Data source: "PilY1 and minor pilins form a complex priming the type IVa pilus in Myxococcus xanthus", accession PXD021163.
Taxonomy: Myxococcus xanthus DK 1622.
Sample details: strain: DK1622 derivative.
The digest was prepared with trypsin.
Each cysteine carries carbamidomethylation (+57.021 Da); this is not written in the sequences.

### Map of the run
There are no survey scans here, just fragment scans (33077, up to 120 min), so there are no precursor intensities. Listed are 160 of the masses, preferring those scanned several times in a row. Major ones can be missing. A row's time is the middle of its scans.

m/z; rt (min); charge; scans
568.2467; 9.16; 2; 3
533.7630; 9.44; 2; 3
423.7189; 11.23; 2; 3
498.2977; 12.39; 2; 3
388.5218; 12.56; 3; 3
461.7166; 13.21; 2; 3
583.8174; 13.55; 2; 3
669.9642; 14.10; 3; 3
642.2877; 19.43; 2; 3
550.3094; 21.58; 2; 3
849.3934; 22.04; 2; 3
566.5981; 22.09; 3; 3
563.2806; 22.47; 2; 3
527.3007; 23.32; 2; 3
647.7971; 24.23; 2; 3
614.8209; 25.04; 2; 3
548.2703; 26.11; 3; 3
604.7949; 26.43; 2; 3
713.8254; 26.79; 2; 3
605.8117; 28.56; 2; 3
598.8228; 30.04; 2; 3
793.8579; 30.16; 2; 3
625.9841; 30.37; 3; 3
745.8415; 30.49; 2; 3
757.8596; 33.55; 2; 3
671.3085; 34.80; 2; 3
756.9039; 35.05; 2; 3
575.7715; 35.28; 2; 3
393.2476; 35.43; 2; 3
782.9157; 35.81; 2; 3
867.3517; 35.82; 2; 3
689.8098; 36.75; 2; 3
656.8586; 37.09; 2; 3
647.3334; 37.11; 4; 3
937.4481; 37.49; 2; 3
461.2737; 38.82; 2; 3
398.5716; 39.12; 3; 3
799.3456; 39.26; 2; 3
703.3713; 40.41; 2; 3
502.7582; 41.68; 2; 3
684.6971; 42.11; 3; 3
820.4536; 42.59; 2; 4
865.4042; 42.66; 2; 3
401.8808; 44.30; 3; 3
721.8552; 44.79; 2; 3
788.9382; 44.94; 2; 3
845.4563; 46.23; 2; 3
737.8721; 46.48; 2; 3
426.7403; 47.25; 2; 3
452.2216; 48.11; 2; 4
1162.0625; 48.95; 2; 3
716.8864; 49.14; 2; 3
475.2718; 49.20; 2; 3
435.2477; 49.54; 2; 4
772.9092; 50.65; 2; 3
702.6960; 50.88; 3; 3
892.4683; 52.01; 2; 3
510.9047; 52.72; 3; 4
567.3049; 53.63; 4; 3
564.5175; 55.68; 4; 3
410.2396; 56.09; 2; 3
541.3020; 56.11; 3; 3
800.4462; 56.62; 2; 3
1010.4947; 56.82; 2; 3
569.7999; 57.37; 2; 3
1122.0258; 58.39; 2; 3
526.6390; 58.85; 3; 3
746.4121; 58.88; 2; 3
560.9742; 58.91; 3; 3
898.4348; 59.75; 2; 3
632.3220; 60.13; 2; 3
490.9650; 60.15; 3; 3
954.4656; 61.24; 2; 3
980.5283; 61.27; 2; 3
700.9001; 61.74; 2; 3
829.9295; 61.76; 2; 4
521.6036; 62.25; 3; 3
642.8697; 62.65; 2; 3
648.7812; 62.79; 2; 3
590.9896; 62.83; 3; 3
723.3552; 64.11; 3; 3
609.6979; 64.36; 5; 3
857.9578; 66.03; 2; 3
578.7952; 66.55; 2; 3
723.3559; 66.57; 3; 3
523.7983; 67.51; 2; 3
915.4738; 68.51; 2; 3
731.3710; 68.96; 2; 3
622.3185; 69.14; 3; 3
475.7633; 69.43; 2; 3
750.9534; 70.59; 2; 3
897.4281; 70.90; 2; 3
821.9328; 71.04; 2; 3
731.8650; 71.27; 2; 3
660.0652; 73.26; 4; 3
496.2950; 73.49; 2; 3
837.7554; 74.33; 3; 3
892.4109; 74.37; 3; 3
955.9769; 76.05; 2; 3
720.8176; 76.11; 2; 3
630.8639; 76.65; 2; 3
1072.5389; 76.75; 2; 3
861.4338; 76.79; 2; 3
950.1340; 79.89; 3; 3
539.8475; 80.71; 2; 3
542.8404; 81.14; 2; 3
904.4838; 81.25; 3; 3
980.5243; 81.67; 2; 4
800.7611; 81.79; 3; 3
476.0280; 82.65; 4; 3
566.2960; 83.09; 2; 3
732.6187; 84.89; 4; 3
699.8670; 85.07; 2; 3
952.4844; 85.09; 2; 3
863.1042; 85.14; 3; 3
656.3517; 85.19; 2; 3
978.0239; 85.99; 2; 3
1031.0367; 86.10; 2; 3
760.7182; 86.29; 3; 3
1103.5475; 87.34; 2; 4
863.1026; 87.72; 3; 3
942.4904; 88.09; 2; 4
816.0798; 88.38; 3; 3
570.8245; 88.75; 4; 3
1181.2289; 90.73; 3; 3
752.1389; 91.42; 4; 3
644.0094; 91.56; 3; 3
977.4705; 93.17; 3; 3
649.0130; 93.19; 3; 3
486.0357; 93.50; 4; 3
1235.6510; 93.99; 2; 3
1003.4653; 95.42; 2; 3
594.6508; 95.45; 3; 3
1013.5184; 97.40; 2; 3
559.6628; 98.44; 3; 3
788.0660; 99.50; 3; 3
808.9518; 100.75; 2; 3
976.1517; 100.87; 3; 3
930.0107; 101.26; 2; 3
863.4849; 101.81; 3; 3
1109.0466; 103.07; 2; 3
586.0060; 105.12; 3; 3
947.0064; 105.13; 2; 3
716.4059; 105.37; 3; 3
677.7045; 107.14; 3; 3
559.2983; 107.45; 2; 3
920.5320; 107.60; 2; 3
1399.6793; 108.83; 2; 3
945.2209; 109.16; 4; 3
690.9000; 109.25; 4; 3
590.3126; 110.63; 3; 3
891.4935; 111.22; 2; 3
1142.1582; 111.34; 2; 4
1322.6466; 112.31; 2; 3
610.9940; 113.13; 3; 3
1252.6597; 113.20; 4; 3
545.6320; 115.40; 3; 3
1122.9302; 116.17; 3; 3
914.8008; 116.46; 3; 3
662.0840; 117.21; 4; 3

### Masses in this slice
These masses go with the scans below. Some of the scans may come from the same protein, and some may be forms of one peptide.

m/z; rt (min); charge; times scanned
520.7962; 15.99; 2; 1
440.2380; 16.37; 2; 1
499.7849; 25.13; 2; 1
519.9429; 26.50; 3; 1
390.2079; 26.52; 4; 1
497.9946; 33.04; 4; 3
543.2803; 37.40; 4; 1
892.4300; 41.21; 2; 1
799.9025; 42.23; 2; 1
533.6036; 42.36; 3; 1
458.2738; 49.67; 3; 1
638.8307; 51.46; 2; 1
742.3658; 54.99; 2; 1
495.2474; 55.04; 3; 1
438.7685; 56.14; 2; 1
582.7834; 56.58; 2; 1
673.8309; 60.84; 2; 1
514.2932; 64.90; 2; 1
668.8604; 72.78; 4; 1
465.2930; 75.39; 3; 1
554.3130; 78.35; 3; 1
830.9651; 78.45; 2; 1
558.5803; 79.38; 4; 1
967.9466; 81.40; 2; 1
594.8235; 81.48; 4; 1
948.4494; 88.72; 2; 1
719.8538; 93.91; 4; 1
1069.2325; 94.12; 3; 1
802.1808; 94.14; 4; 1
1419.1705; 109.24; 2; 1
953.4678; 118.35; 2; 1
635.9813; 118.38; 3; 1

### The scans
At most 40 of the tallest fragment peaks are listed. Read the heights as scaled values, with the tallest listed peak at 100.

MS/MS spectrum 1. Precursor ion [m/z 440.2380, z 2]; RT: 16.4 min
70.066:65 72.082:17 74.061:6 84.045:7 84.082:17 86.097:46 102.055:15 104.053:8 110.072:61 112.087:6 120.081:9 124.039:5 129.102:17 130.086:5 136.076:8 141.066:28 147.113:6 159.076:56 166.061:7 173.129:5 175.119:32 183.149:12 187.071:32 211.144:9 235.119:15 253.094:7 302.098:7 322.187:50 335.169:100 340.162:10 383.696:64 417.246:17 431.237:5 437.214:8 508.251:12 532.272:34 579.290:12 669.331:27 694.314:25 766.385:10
Candidate peptides:
1) LPHDLER: 99%
From: Glycosyl hyrolase, family 3 (MXAN_6621, Q1CXY4)
Annotated peaks: 70.066: P immonium; 84.045: E-H2O immonium; 86.097: L/I immonium; 102.055: E immonium; 110.072: H immonium; 112.087: R-NH3 immonium; 175.119: y1+; 183.149: a2+; 211.144: b2+; 235.119: internal PH; 253.094: internal HD; 335.169: y5++; 383.696: y6++; 417.246: y3+; 431.237: p-H2O++; 532.272: y4+; 669.331: y5+; 766.385: y6+

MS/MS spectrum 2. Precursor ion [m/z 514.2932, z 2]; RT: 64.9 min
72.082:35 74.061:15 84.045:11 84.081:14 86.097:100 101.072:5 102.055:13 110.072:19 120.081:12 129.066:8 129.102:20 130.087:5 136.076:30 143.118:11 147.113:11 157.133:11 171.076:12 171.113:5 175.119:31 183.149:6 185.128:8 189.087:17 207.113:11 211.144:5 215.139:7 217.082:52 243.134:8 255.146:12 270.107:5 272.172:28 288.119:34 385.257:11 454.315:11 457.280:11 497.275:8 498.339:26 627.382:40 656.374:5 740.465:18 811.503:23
Candidate peptides:
1) TDALELLPR: 99%
From: Sigma-54 dependent DNA-binding reponse regulator CrdA (crdA, Q1D217)
Annotated peaks: 74.061: a1+; 84.045: E-H2O immonium; 86.097: L/I immonium; 102.055: E immonium; 157.133: internal AL-CO; 175.119: y1+; 183.149: internal LP-CO; 185.128: internal AL; 189.087: a2+; 211.144: internal LP; 215.139: internal LE-CO; 217.082: b2+; 243.134: internal LE; 255.146: y2-NH3+; 270.107: b3-H2O+; 272.172: y2+; 288.119: b3+; 385.257: y3+; 498.339: y4+; 627.382: y5+; 740.465: y6+; 811.503: y7+

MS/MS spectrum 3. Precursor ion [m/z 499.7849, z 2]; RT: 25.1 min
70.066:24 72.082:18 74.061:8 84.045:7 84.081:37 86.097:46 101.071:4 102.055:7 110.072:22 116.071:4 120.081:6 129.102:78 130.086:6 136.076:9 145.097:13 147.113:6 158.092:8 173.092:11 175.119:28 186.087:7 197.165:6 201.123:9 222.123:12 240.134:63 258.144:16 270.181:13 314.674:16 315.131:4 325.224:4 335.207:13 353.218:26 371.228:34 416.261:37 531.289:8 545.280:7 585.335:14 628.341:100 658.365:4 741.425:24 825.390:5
Candidate peptides:
1) EKLPDGLAR: 99%
From: Aminopeptidase (MXAN_1197, Q1DD17)
Annotated peaks: 70.066: P immonium; 84.045: E-H2O immonium; 84.081: K-NH3 immonium; 86.097: L/I immonium; 102.055: a1+; 158.092: y1-NH3+; 175.119: y1+; 240.134: b2-H2O+; 258.144: b2+; 314.674: y6++; 353.218: b3-H2O+; 371.228: b3+; 416.261: y4+; 531.289: y5+; 628.341: y6+; 741.425: y7+

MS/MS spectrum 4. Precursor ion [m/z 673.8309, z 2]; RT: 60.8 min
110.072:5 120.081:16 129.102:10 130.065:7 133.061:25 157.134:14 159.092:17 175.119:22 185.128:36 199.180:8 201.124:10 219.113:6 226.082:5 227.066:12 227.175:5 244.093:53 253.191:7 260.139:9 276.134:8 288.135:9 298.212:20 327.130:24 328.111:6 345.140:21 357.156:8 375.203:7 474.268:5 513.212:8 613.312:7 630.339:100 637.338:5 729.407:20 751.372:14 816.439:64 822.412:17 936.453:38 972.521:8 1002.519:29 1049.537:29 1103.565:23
Candidate peptides:
1) DQTWSVPVCVR: 99%
From: Aminopeptidase (MXAN_1197, Q1DD17)
Annotated peaks: 159.092: W immonium; 175.119: y1+; 226.082: b2-H2O+; 227.066: b2-NH3+; 244.093: b2+; 260.139: internal TW-CO; 288.135: internal TW; 327.130: b3-H2O+; 328.111: b3-NH3+; 345.140: b3+; 513.212: b4-H2O+; 613.312: y5-NH3+; 630.339: y5+; 729.407: y6+; 816.439: y7+; 1002.519: y8+; 1103.565: y9+
Another precursor seems to contribute: LAILNANYVAER (2+), giving 185.128: b2+; 298.212: b3+; 474.268: y4+; 751.372: y6+; 822.412: y7+; 936.453: y8+; 1049.537: y9+

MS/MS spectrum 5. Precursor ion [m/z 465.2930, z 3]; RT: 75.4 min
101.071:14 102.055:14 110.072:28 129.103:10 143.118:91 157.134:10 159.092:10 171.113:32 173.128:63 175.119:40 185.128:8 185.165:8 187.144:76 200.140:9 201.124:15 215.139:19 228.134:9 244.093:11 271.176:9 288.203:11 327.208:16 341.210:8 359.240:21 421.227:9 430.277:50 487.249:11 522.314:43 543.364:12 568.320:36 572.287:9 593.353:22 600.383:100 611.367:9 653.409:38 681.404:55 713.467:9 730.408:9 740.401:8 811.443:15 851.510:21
Candidate peptides:
1) SLRPNLLGLAALR: 99%
From: Aminopeptidase (MXAN_1197, Q1DD17)
Annotated peaks: 143.118: internal LG-CO; 157.134: internal LA-CO; 171.113: internal LG; 173.128: a2+; 175.119: y1+; 185.128: internal LA; 200.140: internal NL-CO; 201.124: b2+; 228.134: internal NL; 271.176: y2-NH3+; 288.203: y2+; 341.210: b6++; 359.240: y3+; 430.277: y4+; 543.364: y5+; 568.320: b5+; 600.383: y6+; 653.409: a6+; 681.404: b6+; 713.467: y7+; 851.510: b8+

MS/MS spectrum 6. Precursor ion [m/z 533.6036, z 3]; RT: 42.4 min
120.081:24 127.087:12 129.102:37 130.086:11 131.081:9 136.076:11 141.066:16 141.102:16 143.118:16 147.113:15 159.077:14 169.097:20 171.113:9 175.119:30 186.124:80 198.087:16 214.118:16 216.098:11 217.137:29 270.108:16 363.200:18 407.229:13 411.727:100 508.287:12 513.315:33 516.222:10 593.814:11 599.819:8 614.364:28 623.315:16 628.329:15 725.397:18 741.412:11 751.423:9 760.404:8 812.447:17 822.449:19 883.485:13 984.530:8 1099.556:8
Candidate peptides:
1) NVGSAADTAALCHALK: 99%
From: Glycosyl hyrolase, family 3 (MXAN_6621, Q1CXY4)
Annotated peaks: 129.102: y1-H2O+; 130.086: y1-NH3+; 147.113: y1+; 186.124: a2+; 198.087: internal GSA-H2O; 214.118: b2+; 216.098: internal GSA; 628.329: y5+; 741.412: y6+; 812.447: y7+; 883.485: y8+; 984.530: y9+; 1099.556: y10+

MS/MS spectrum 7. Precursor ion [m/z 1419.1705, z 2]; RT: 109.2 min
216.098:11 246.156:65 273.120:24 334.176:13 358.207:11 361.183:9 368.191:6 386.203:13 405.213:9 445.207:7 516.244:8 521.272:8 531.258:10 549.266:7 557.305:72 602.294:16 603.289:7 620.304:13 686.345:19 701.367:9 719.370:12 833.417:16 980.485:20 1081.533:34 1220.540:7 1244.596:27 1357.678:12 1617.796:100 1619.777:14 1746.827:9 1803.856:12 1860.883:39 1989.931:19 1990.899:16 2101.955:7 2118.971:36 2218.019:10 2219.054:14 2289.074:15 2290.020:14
Candidate peptides:
1) SQGLYAVEEGGEPYLYTFFEPVDAR: 99%
From: Aminopeptidase (MXAN_1197, Q1DD17)
Annotated peaks: 216.098: b2+; 246.156: y2+; 273.120: b3+; 334.176: internal GLY; 358.207: a4+; 361.183: y3+; 368.191: b4-H2O+; 386.203: b4+; 405.213: internal GLYA; 521.272: a5+; 531.258: b5-H2O+; 549.266: b5+; 557.305: y5+; 602.294: b6-H2O+; 620.304: b6+; 686.345: y6+; 701.367: b7-H2O+; 719.370: b7+; 833.417: y7+; 980.485: y8+; 1081.533: y9+; 1220.540: b12+; 1244.596: y10+; 1357.678: y11+; 1617.796: y13+; 1746.827: y14+; 1803.856: y15+; 1860.883: y16+; 1989.931: y17+; 2101.955: y18-NH3+; 2118.971: y18+; 2218.019: y19+; 2289.074: y20+

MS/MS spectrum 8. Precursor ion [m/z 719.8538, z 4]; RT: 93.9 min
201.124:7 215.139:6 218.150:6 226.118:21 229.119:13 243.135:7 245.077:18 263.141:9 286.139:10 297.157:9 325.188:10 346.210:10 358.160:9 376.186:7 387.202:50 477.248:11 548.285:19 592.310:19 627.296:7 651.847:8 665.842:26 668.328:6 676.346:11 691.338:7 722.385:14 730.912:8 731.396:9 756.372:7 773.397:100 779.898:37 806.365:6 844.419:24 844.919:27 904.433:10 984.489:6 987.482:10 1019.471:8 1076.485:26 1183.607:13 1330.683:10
Candidate peptides:
1) GKFELAHEGTLFLDEIGDMPQAMQAK: 99%
From: Sigma-54 dependent DNA-binding reponse regulator CrdA (crdA, Q1D217)
Annotated peaks: 201.124: y2-NH3+; 215.139: internal TL; 218.150: y2+; 226.118: internal PQ; 229.119: internal LD; 243.135: internal EL; 245.077: internal DE; 286.139: internal IGD; 297.157: internal PQA; 346.210: y3+; 358.160: internal LDE; 376.186: internal FLD; 387.202: y7++; 477.248: y4+; 548.285: y5+; 592.310: b11++; 665.842: b12++; 676.346: y6+; 722.385: b13++; 756.372: y7-NH3+; 773.397: y7+; 779.898: b14++; 844.419: b15++; 844.919: b15++ M+1; 904.433: y8+; 1019.471: y9+; 1076.485: y10+; 1183.607: b11+; 1330.683: b12+

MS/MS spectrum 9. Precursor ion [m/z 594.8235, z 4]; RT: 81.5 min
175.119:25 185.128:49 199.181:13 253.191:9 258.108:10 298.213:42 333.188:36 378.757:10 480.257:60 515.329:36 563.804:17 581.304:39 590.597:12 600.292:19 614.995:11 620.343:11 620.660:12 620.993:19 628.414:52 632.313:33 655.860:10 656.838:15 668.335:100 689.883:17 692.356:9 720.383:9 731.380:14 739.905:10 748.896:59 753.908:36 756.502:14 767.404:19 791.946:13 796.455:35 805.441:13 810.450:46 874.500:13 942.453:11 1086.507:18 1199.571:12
Candidate peptides:
1) LALLGSPEHHALAEGLVSTFTGR: 99%
From: Glycosyl hyrolase, family 3 (MXAN_6621, Q1CXY4)
Annotated peaks: 175.119: y1+; 185.128: b2+; 258.108: internal AEG; 298.213: b3+; 333.188: y3+; 480.257: y4+; 563.804: b11++; 581.304: y5+; 620.343: b12++; 655.860: b13++; 668.335: y6+; 720.383: b14++; 731.380: y21+++; 748.896: b15++; 767.404: y7+; 805.441: b16++

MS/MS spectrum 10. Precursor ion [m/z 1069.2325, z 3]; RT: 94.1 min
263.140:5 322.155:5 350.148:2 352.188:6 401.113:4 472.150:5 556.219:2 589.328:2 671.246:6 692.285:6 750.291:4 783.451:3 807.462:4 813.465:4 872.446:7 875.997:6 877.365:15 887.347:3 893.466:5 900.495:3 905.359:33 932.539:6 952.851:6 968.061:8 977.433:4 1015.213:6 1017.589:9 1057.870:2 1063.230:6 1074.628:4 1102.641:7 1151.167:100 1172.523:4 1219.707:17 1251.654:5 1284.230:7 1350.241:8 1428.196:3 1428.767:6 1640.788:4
Candidate peptides:
1) YWGTMEHPGLVALGQPLTLIRPGEETLAR: 90%
From: Aminopeptidase (MXAN_1197, Q1DD17)
Annotated peaks: 322.155: a2+; 350.148: b2+; 589.328: y5+; 750.291: b6-H2O+; 783.451: y14++; 872.446: y8+; 875.997: y16++; 877.365: a7+; 887.347: b7-H2O+; 905.359: b7+; 932.539: y17++; 952.851: y27+++; 968.061: y18++; 1017.589: y19++; 1063.230: p-H2O+++; 1102.641: y21++; 1151.167: y22++; 1172.523: b10+; 1219.707: y23++; 1284.230: y24++; 1428.767: y27++; 1640.788: b15+

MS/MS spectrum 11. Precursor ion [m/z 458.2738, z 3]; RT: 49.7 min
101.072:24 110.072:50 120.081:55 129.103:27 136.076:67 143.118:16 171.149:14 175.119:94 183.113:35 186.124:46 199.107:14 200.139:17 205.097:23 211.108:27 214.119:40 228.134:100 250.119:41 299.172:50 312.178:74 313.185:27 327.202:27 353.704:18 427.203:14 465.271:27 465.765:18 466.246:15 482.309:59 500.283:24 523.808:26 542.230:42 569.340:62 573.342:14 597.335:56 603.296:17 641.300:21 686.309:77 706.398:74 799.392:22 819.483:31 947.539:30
Candidate peptides:
1) INVVQIHSPPLR: 99%
From: Sigma-54 dependent DNA-binding reponse regulator CrdA (crdA, Q1D217)
Annotated peaks: 101.072: Q immonium; 110.072: H immonium; 175.119: y1+; 186.124: internal NV-CO; 200.139: a2+; 211.108: b2-NH3+; 214.119: internal NV; 228.134: b2+; 313.185: internal NVV; 327.202: b3+; 353.704: y6++; 465.271: y8-H2O++; 465.765: y8-NH3++; 482.309: y4+; 523.808: y9++; 569.340: y5+; 573.342: y10++; 706.398: y6+; 819.483: y7+; 947.539: y8+

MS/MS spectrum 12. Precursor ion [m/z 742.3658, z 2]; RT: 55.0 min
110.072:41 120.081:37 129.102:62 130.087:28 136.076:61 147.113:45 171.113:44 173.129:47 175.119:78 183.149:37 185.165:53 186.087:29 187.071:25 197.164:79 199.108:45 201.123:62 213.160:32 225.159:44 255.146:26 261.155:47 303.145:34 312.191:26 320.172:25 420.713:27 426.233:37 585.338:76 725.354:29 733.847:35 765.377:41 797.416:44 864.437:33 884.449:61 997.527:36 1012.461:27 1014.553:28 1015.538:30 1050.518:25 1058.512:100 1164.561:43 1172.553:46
Candidate peptides:
1) YRNWVAAMYGPR: 90%
From: Aminopeptidase (MXAN_1197, Q1DD17)
Annotated peaks: 136.076: Y immonium; 175.119: y1+; 255.146: y2-NH3+; 303.145: b2-NH3+; 320.172: b2+; 733.847: p-NH3++; 765.377: y7+; 864.437: y8+; 1050.518: y9+; 1164.561: y10+
Another precursor seems to contribute: SLASQLSPDPELAR (2+), giving 201.123: b2+; 585.338: y5+; 797.416: y7+; 884.449: y8+; 997.527: y9+

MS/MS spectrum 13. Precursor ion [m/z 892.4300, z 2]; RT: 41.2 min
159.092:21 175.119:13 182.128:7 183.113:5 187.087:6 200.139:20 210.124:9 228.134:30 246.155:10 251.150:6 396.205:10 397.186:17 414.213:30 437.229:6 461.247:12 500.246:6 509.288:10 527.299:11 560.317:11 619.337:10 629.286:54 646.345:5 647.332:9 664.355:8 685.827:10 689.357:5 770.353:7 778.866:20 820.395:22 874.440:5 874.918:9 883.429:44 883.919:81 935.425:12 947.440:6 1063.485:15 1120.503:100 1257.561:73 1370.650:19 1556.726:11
Candidate peptides:
1) QVWLHGQDMEVSQAR: 99%
From: Aminopeptidase (MXAN_1197, Q1DD17)
Annotated peaks: 159.092: W immonium; 175.119: y1+; 200.139: a2+; 210.124: b2-H2O+; 228.134: b2+; 246.155: y2+; 251.150: internal LH; 396.205: b3-H2O+; 397.186: b3-NH3+; 414.213: b3+; 437.229: internal WLH; 461.247: y4+; 509.288: b4-H2O+; 527.299: b4+; 560.317: y5+; 629.286: y11++; 646.345: b5-H2O+; 647.332: b5-NH3+; 664.355: b5+; 685.827: y12++; 689.357: y6+; 770.353: y13-NH3++; 778.866: y13++; 820.395: y7+; 883.429: p-H2O++; 883.919: p-NH3++; 935.425: y8+; 947.440: b8-NH3+; 1063.485: y9+; 1120.503: y10+; 1257.561: y11+; 1370.650: y12+; 1556.726: y13+

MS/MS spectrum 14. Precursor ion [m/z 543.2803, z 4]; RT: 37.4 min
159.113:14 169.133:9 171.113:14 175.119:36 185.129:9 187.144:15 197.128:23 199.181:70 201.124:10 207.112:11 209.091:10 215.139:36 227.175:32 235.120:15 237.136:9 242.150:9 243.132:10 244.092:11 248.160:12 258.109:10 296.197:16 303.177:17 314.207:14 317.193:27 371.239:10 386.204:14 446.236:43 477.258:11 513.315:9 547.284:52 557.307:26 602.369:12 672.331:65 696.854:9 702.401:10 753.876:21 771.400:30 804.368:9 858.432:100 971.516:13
Candidate peptides:
1) EIIQHVLSHTHDNVTEAAR: 90%
From: Sigma-54 dependent DNA-binding reponse regulator CrdA (crdA, Q1D217)
Annotated peaks: 175.119: y1+; 215.139: a2+; 243.132: b2+; 317.193: y3+; 446.236: y4+; 547.284: y5+; 696.854: b12-H2O++; 753.876: b13-H2O++

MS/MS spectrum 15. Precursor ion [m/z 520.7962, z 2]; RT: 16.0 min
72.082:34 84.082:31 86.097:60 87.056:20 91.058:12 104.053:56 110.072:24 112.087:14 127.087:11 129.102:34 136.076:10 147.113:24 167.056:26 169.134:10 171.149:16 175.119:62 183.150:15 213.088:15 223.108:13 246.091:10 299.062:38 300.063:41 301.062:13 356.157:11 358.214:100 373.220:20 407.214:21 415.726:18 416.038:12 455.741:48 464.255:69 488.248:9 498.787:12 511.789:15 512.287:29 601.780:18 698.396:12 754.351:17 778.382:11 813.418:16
Candidate peptides:
1) LPDSVRPTR: 99%
From: Aminopeptidase (MXAN_1197, Q1DD17)
Annotated peaks: 72.082: V immonium; 86.097: L/I immonium; 112.087: R-NH3 immonium; 175.119: y1+; 183.150: a2+; 213.088: internal PD; 358.214: y6++; 373.220: y3+; 407.214: y7-NH3++; 415.726: y7++; 455.741: y8-NH3++; 464.255: y8++; 511.789: p-H2O++; 512.287: p-NH3++; 698.396: y6-NH3+; 813.418: y7-NH3+

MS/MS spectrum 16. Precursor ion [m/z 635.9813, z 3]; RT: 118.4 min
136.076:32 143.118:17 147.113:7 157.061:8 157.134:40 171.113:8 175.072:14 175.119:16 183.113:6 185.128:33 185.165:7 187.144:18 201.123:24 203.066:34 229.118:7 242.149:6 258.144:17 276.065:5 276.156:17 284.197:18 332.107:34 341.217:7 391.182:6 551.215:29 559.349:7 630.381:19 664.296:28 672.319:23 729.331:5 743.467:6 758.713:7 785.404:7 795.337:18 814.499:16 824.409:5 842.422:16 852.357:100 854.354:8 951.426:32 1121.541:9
Candidate peptides:
1) SDEVAGLIGLVGMLCDEK: 99%
From: Aminopeptidase (MXAN_1197, Q1DD17)
Annotated peaks: 143.118: internal VA-CO; 147.113: y1+; 171.113: internal VA; 175.072: a2+; 201.123: internal EV-CO; 203.066: b2+; 229.118: internal EV; 242.149: internal AGL; 258.144: y2-H2O+; 276.065: internal CD; 276.156: y2+; 284.197: internal GLI; 332.107: b3+; 341.217: internal VAGL; 391.182: y3+; 551.215: y4+; 664.296: y5+; 672.319: b7+; 785.404: b8+; 795.337: y6+; 824.409: b9-H2O+; 842.422: b9+; 852.357: y7+; 951.426: y8+; 1121.541: y10+

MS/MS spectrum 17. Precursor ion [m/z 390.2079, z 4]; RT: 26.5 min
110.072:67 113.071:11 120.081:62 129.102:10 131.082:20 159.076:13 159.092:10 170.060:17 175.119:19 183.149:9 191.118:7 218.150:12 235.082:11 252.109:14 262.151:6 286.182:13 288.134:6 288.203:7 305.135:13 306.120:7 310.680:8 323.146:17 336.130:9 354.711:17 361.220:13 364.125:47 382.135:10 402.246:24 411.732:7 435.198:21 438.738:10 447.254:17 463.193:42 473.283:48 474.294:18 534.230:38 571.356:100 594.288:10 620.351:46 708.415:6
Candidate peptides:
1) EDHVALANHPIVSR: 99%
From: Aminopeptidase (MXAN_1197, Q1DD17)
Annotated peaks: 110.072: H immonium; 175.119: y1+; 252.109: internal NH; 262.151: y2+; 286.182: y5++; 323.146: internal ANH; 354.711: y6++; 361.220: y3+; 364.125: b3-H2O+; 382.135: b3+; 411.732: y7++; 438.738: y8-NH3++; 447.254: y8++; 463.193: b4-H2O+; 534.230: b5-H2O+; 571.356: y5+; 708.415: y6+

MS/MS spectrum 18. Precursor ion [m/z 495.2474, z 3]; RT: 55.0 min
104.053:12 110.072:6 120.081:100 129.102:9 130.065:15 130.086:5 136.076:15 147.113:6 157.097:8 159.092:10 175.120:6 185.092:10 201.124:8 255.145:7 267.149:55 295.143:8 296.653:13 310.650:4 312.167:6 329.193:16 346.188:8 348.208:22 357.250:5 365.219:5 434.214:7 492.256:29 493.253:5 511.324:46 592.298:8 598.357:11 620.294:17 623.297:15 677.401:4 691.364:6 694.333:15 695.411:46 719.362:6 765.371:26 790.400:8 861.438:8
Candidate peptides:
1) YRNWVAAMYGPR: 99%
From: Aminopeptidase (MXAN_1197, Q1DD17)
Annotated peaks: 104.053: M immonium; 136.076: Y immonium; 159.092: W immonium; 175.120: y1+; 255.145: y2-NH3+; 310.650: b4++; 312.167: y3-NH3+; 329.193: y3+; 434.214: b3+; 492.256: y4+; 592.298: a4+; 620.294: b4+; 623.297: y5+; 691.364: a5+; 694.333: y6+; 719.362: b5+; 765.371: y7+; 790.400: b6+; 861.438: b7+
Another precursor seems to contribute: FFPSPGPLK (2+), giving 147.113: y1+; 295.143: b2+; 357.250: y3+; 511.324: y5+; 598.357: y6+; 695.411: y7+

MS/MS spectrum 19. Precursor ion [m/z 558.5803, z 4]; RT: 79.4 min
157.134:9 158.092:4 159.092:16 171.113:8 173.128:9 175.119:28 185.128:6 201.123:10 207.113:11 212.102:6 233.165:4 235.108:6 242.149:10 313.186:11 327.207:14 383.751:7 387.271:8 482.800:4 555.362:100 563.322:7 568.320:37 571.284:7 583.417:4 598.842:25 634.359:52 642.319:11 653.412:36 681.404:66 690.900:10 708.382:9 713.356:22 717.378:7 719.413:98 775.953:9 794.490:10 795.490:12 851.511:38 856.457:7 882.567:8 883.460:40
Compared with scan 5, this peptide measures about 837.43 Da heavier. Recurring here: scan 5's b2+, b5+, b6+, b8+ and y1+.
Candidate peptides:
1) SLRPNLLGLAALRGEDPALVR: 99%
From: Aminopeptidase (MXAN_1197, Q1DD17)
Annotated peaks: 157.134: internal LA-CO; 158.092: y1-NH3+; 171.113: internal LG; 173.128: a2+; 175.119: y1+; 185.128: internal LA; 201.123: b2+; 212.102: internal PN; 242.149: internal GLA; 313.186: internal GLAA; 387.271: y3+; 482.800: b9++; 555.362: y5+; 563.322: y10++; 568.320: b5+; 598.842: y11++; 634.359: y12++; 653.412: a6+; 681.404: b6+; 690.900: y13++; 719.413: y14++; 775.953: y15++; 794.490: b7+; 851.511: b8+; 856.457: y8+

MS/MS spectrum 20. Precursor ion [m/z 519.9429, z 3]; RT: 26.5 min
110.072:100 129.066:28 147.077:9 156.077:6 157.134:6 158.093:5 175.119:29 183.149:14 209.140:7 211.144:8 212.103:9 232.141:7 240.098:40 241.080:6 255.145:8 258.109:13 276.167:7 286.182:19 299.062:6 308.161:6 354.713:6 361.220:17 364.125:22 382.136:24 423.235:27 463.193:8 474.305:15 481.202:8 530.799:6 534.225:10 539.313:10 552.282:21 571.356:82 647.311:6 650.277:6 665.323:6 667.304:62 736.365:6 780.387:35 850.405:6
Same neutral mass as scan 17, at another charge and at about the same time. Shared peaks include that scan's b3+, y1+, y3+, y5+, y5++ and y6++.
Candidate peptides:
1) EDHVALANHPIVSR: 99%
From: Aminopeptidase (MXAN_1197, Q1DD17)
Annotated peaks: 110.072: H immonium; 158.093: y1-NH3+; 175.119: y1+; 183.149: internal PI-CO; 211.144: internal PI; 286.182: y5++; 354.713: y6++; 361.220: y3+; 364.125: b3-H2O+; 382.136: b3+; 463.193: b4-H2O+; 474.305: y4+; 481.202: b4+; 530.799: y10-NH3++; 539.313: y10++; 571.356: y5+; 647.311: b6-H2O+; 665.323: b6+; 736.365: b7+; 850.405: b8+

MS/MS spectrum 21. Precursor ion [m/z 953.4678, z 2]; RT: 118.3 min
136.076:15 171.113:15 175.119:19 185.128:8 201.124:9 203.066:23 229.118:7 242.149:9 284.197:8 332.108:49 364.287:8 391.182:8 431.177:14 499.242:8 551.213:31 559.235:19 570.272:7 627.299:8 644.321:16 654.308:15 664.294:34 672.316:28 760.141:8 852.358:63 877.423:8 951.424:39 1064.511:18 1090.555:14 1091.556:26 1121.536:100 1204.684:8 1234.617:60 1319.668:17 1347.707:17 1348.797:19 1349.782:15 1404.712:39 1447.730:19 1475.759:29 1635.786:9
The same neutral mass as scan 16, in a different charge state and at about the same time. The peaks in common include that scan's b3+, b7+, y3+, y4+, y5+, y7+, y8+ and y10+.
Candidate peptides:
1) SDEVAGLIGLVGMLCDEK: 99%
From: Aminopeptidase (MXAN_1197, Q1DD17)
Annotated peaks: 171.113: internal VA; 201.124: internal EV-CO; 203.066: b2+; 229.118: internal EV; 242.149: internal AGL; 284.197: internal GLI; 332.108: b3+; 391.182: y3+; 431.177: b4+; 551.213: y4+; 559.235: b6+; 644.321: a7+; 654.308: b7-H2O+; 664.294: y5+; 672.316: b7+; 852.358: y7+; 951.424: y8+; 1064.511: y9+; 1121.536: y10+; 1234.617: y11+; 1347.707: y12+; 1404.712: y13+; 1475.759: y14+

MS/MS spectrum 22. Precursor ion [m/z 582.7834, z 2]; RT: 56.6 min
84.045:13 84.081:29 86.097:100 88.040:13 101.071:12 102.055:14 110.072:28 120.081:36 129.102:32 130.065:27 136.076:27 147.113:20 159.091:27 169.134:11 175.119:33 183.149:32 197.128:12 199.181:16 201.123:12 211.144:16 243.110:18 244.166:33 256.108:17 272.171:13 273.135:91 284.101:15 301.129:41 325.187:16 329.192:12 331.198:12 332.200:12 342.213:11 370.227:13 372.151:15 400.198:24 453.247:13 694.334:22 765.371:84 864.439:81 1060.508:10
Relative to scan 12, this peptide measures about 319.16 Da lighter. Recurring here: scan 12's y1+, y7+ and y8+.
Candidate peptides:
1) NWVAAMYGPR: 99%
From: Aminopeptidase (MXAN_1197, Q1DD17)
Annotated peaks: 136.076: Y immonium; 159.091: W immonium; 175.119: y1+; 272.171: y2+; 273.135: a2+; 284.101: b2-NH3+; 301.129: b2+; 329.192: y3+; 400.198: b3+; 694.334: y6+; 765.371: y7+; 864.439: y8+

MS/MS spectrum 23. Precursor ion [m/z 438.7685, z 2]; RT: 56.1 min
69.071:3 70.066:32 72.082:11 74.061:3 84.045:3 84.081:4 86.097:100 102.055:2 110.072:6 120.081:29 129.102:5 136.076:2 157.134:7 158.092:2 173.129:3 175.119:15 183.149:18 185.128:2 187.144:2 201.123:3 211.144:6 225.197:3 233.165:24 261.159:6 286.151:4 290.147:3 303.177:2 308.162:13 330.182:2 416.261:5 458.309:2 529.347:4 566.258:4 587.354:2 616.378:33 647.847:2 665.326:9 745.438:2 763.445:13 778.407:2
Candidate peptides:
1) IFSLIQR: 99%
From: Sigma-54 dependent DNA-binding reponse regulator CrdA (crdA, Q1D217)
Annotated peaks: 84.045: Q-NH3 immonium; 86.097: L/I immonium; 120.081: F immonium; 158.092: y1-NH3+; 173.129: internal SL-CO; 175.119: y1+; 201.123: internal SL; 233.165: a2+; 261.159: b2+; 286.151: y2-NH3+; 303.177: y2+; 330.182: b3-H2O+; 416.261: y3+; 529.347: y4+; 616.378: y5+; 745.438: y6-H2O+; 763.445: y6+

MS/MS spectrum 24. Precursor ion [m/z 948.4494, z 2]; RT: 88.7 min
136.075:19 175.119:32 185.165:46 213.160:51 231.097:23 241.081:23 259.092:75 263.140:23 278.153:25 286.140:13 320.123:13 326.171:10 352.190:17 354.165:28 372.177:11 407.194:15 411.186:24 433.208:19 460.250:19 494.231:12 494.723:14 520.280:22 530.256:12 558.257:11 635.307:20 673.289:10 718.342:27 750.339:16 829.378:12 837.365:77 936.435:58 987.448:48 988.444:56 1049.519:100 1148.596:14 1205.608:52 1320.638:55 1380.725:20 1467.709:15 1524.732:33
Candidate peptides:
1) EELGFDGVLVSDDLEMK: 99%
From: Glycosyl hyrolase, family 3 (MXAN_6621, Q1CXY4)
Annotated peaks: 185.165: internal VL-CO; 213.160: internal VL; 231.097: a2+; 241.081: b2-H2O+; 259.092: b2+; 278.153: y2+; 320.123: internal GFD; 354.165: b3-H2O+; 372.177: b3+; 407.194: y3+; 411.186: b4-H2O+; 433.208: internal LGFD; 520.280: y4+; 558.257: b5-H2O+; 635.307: y5+; 673.289: b6-H2O+; 750.339: y6+; 829.378: b8-H2O+; 837.365: y7+; 936.435: y8+; 1049.519: y9+; 1148.596: y10+; 1205.608: y11+; 1320.638: y12+; 1467.709: y13+; 1524.732: y14+

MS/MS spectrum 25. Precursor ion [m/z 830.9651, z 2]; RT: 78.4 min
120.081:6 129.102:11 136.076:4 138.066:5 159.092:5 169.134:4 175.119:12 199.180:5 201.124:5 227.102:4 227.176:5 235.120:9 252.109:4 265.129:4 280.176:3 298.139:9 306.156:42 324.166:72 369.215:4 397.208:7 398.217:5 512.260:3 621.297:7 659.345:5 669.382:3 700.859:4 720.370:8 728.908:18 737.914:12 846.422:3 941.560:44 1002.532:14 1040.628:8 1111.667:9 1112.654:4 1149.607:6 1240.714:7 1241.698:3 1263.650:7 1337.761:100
Candidate peptides:
1) SVHPEAVPLALMVAAR: 90%
From: Aminopeptidase (MXAN_1197, Q1DD17)
Annotated peaks: 175.119: y1+; 227.102: internal PE; 235.120: internal HP; 298.139: internal PEA; 306.156: b3-H2O+; 324.166: b3+; 397.208: internal PEAV; 621.297: b6+; 669.382: y13++; 720.370: b7+; 728.908: y14-H2O++; 737.914: y14++; 941.560: y9+; 1040.628: y10+; 1111.667: y11+; 1240.714: y12+; 1337.761: y13+

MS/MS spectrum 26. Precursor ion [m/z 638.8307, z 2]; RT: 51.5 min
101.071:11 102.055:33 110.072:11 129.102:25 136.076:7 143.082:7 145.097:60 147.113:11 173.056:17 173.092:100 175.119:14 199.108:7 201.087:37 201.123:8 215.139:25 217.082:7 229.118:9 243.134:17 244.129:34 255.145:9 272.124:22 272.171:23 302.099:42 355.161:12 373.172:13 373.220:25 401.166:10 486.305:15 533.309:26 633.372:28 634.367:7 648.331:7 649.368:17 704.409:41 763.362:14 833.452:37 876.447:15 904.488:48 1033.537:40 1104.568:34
Candidate peptides:
1) TAAEAEAFLTPR: 99%
From: Aminopeptidase (MXAN_1197, Q1DD17)
Annotated peaks: 102.055: E immonium; 143.082: internal AA; 145.097: a2+; 173.092: b2+; 175.119: y1+; 199.108: internal TP; 201.087: internal AE; 215.139: internal LT; 244.129: b3+; 255.145: y2-NH3+; 272.124: internal AAE; 272.171: y2+; 355.161: b4-H2O+; 373.172: b4+; 373.220: y3+; 486.305: y4+; 633.372: y5+; 704.409: y6+; 833.452: y7+; 904.488: y8+; 1033.537: y9+; 1104.568: y10+
Another precursor seems to contribute: DGEVLDDPAAFK (2+), giving 147.113: y1+; 173.056: b2+; 302.099: b3+; 401.166: b4+; 533.309: y5+; 648.331: y6+; 763.362: y7+; 876.447: y8+

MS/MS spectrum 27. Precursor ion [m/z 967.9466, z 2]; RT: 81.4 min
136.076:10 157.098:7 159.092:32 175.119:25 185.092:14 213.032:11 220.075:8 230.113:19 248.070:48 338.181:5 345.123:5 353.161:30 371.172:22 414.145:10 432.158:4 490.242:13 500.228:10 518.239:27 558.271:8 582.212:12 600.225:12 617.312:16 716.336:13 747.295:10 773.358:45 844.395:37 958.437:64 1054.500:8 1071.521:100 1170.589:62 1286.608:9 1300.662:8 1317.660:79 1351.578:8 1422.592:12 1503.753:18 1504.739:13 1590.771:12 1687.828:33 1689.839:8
Candidate peptides:
1) SCPSWFVLNAGGTGYYR: 99%
From: Aminopeptidase (MXAN_1197, Q1DD17)
Annotated peaks: 136.076: Y immonium; 157.098: internal PS-CO; 159.092: W immonium; 175.119: y1+; 185.092: internal PS; 220.075: a2+; 248.070: b2+; 338.181: y2+; 345.123: b3+; 353.161: internal PSW-H2O; 371.172: internal PSW; 414.145: b4-H2O+; 432.158: b4+; 518.239: internal PSWF; 558.271: y4+; 600.225: b5-H2O+; 617.312: internal PSWFV; 716.336: y6+; 747.295: b6-H2O+; 773.358: y7+; 844.395: y8+; 958.437: y9+; 1054.500: y10-NH3+; 1071.521: y10+; 1170.589: y11+; 1317.660: y12+; 1590.771: y14+; 1687.828: y15+

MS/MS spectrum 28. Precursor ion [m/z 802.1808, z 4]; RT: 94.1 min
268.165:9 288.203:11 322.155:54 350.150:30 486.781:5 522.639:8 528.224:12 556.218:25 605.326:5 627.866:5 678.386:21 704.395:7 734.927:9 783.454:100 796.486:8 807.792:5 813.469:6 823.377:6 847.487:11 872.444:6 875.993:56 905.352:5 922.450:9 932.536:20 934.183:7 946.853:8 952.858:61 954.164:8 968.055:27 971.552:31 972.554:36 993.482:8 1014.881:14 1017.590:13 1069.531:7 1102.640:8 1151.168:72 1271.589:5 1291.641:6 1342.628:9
Same neutral mass as scan 10, at another charge and at about the same time. Recurring here: scan 10's y14++, y16++, y17++, y18++, y19++, y21++, y22++ and y27+++.
Candidate peptides:
1) YWGTMEHPGLVALGQPLTLIRPGEETLAR: 90%
From: Aminopeptidase (MXAN_1197, Q1DD17)
Annotated peaks: 268.165: internal PGL; 322.155: a2+; 350.150: b2+; 522.639: y14+++; 627.866: y11++; 678.386: y12++; 734.927: y13++; 783.454: y14++; 813.469: y23+++; 847.487: y15++; 872.444: y8+; 875.993: y16++; 932.536: y17++; 952.858: y27+++; 968.055: y18++; 1014.881: y28+++; 1017.590: y19++; 1102.640: y21++; 1151.168: y22++; 1271.589: b11+; 1342.628: b12+

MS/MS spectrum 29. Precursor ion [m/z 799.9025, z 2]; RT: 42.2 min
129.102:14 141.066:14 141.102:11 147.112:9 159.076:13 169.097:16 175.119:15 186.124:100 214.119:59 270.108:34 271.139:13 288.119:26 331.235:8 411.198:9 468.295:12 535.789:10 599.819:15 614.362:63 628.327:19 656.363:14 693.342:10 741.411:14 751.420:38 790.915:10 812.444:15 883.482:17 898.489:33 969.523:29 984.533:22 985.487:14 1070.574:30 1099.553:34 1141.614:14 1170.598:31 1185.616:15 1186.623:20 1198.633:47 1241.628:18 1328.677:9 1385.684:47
The same neutral mass as scan 6, at another charge and at about the same time. Shared peaks include that scan's b2+, y1+, y5+, y6+, y7+, y8+, y9+ and y10+.
Candidate peptides:
1) NVGSAADTAALCHALK: 99%
From: Glycosyl hyrolase, family 3 (MXAN_6621, Q1CXY4)
Annotated peaks: 129.102: y1-H2O+; 141.066: internal SA-H2O; 147.112: y1+; 159.076: internal SA; 186.124: a2+; 214.119: b2+; 270.108: internal ADT-H2O; 271.139: b3+; 288.119: internal ADT; 331.235: y3+; 411.198: b5-H2O+; 468.295: y4+; 628.327: y5+; 693.342: y14++; 741.411: y6+; 812.444: y7+; 883.482: y8+; 984.533: y9+; 1099.553: y10+; 1170.598: y11+; 1241.628: y12+; 1328.677: y13+; 1385.684: y14+

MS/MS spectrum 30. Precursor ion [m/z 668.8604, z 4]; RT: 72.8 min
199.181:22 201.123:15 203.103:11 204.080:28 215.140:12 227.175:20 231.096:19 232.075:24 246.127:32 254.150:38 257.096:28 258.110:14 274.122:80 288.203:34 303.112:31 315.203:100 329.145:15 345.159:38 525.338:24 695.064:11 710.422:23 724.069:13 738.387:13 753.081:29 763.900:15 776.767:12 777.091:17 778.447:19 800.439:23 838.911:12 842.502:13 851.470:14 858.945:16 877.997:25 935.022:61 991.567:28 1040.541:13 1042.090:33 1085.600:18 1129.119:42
Candidate peptides:
1) LCAASSTLNAQSVRDFLKGQPIPAK: 99%
From: Aminopeptidase (MXAN_1197, Q1DD17)
Annotated peaks: 201.123: y2-NH3+; 204.080: internal CA-CO; 215.140: internal TL; 232.075: internal CA; 246.127: a2+; 274.122: b2+; 303.112: internal CAA; 315.203: y3+; 345.159: b3+; 525.338: y5+; 695.064: y19+++; 710.422: y7+; 724.069: y20+++; 753.081: y21+++; 776.767: y22+++; 778.447: y14++; 800.439: y23+++; 877.997: y16++; 935.022: y17++; 991.567: y18++; 1042.090: y19++; 1085.600: y20++; 1129.119: y21++

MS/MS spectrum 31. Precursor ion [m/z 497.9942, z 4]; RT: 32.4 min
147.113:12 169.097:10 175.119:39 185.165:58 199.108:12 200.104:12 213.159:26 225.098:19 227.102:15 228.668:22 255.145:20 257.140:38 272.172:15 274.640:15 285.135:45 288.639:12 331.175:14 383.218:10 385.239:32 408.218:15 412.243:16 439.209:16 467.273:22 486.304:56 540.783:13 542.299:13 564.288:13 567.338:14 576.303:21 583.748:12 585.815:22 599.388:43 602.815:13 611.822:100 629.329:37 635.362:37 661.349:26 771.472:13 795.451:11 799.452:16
Candidate peptides:
1) HFPGHGDTTTDSHLTLPR: 90%
From: Glycosyl hyrolase, family 3 (MXAN_6621, Q1CXY4)
Annotated peaks: 175.119: y1+; 255.145: y2-NH3+; 257.140: a2+; 272.172: y2+; 285.135: b2+; 288.639: b5++; 412.243: y7++; 439.209: b4+; 486.304: y4+; 583.748: b11++; 599.388: y5+

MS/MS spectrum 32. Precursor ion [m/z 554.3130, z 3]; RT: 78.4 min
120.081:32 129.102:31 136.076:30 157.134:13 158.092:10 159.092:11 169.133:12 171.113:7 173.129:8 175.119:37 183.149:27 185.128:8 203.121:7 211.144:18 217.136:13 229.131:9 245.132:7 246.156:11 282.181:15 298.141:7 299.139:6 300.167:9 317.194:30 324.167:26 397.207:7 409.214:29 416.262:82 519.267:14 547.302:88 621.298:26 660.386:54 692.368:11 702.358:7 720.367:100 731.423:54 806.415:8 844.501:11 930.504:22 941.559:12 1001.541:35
The same neutral mass as scan 25, at another charge and at about the same time. Recurring here: that scan's b3+, b6+, b7+, y1+ and y9+.
Candidate peptides:
1) SVHPEAVPLALMVAAR: 99%
From: Aminopeptidase (MXAN_1197, Q1DD17)
Annotated peaks: 157.134: internal LA-CO; 158.092: y1-NH3+; 171.113: internal AV; 175.119: y1+; 183.149: internal PL-CO; 185.128: internal LA; 211.144: internal PL; 217.136: internal LM-CO; 229.131: y2-NH3+; 245.132: internal LM; 246.156: y2+; 282.181: internal PLA; 298.141: internal PEA; 300.167: y3-NH3+; 317.194: y3+; 324.167: b3+; 397.207: internal PEAV; 409.214: b8++; 416.262: y4+; 547.302: y5+; 621.298: b6+; 660.386: y6+; 692.368: a7+; 702.358: b7-H2O+; 720.367: b7+; 731.423: y7+; 844.501: y8+; 930.504: b9+; 941.559: y9+; 1001.541: b10+

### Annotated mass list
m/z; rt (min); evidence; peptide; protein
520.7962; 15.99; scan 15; LPDSVRPTR; Aminopeptidase (Q1DD17)
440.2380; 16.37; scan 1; LPHDLER; Glycosyl hyrolase, family 3 (Q1CXY4)
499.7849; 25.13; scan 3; EKLPDGLAR; Aminopeptidase (Q1DD17)
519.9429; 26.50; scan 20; EDHVALANHPIVSR; Aminopeptidase (Q1DD17)
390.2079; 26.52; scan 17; EDHVALANHPIVSR; Aminopeptidase (Q1DD17)
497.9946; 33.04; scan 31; HFPGHGDTTTDSHLTLPR; Glycosyl hyrolase, family 3 (Q1CXY4)
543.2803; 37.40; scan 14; EIIQHVLSHTHDNVTEAAR; crdA
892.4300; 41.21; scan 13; QVWLHGQDMEVSQAR; Aminopeptidase (Q1DD17)
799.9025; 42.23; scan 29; NVGSAADTAALCHALK; Glycosyl hyrolase, family 3 (Q1CXY4)
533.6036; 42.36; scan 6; NVGSAADTAALCHALK; Glycosyl hyrolase, family 3 (Q1CXY4)
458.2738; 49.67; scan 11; INVVQIHSPPLR; crdA
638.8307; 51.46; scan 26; TAAEAEAFLTPR; Aminopeptidase (Q1DD17)
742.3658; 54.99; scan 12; YRNWVAAMYGPR; Aminopeptidase (Q1DD17)
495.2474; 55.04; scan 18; YRNWVAAMYGPR; Aminopeptidase (Q1DD17)
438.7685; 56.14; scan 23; IFSLIQR; crdA
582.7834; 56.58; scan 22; NWVAAMYGPR; Aminopeptidase (Q1DD17)
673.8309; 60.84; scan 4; DQTWSVPVCVR; Aminopeptidase (Q1DD17)
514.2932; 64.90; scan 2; TDALELLPR; crdA
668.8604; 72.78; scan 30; LCAASSTLNAQSVRDFLKGQPIPAK; Aminopeptidase (Q1DD17)
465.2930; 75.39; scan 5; SLRPNLLGLAALR; Aminopeptidase (Q1DD17)
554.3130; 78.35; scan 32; SVHPEAVPLALMVAAR; Aminopeptidase (Q1DD17)
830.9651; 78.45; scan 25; SVHPEAVPLALMVAAR; Aminopeptidase (Q1DD17)
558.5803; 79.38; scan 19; SLRPNLLGLAALRGEDPALVR; Aminopeptidase (Q1DD17)
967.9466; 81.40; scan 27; SCPSWFVLNAGGTGYYR; Aminopeptidase (Q1DD17)
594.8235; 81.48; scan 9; LALLGSPEHHALAEGLVSTFTGR; Glycosyl hyrolase, family 3 (Q1CXY4)
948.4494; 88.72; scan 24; EELGFDGVLVSDDLEMK; Glycosyl hyrolase, family 3 (Q1CXY4)
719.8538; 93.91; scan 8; GKFELAHEGTLFLDEIGDMPQAMQAK; crdA
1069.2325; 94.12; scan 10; YWGTMEHPGLVALGQPLTLIRPGEETLAR; Aminopeptidase (Q1DD17)
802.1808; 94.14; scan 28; YWGTMEHPGLVALGQPLTLIRPGEETLAR; Aminopeptidase (Q1DD17)
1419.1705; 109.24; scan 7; SQGLYAVEEGGEPYLYTFFEPVDAR; Aminopeptidase (Q1DD17)
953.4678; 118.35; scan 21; SDEVAGLIGLVGMLCDEK; Aminopeptidase (Q1DD17)
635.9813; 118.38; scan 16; SDEVAGLIGLVGMLCDEK; Aminopeptidase (Q1DD17)

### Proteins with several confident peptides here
- Scans 1, 6, 9, 24, 29 and 31: 5 peptides of Glycosyl hyrolase, family 3 (MXAN_6621, Q1CXY4). These scans cover residues 45-60, 173-197, 246-262 and 337-359 of its 369 residues.
- Scans 2, 8, 11, 14 and 23: 5 peptides of Sigma-54 dependent DNA-binding reponse regulator CrdA (crdA, Q1D217). These scans cover residues 149-155, 225-250, 300-311, 378-386 and 455-473 of its 498 residues.
- Scans 3, 4, 5, 7, 10, 12, 13, 15, 16, 17, 18, 19, 20, 21, 22, 25, 26, 27, 28, 30 and 32: 16 peptides of Aminopeptidase (MXAN_1197, Q1DD17). These scans cover residues 44-52, 82-96, 144-168, 191-213, 296-324, 520-530, 557-573, 657-668, 686-706, 721-736, 826-855 and 875-899 of its 901 residues.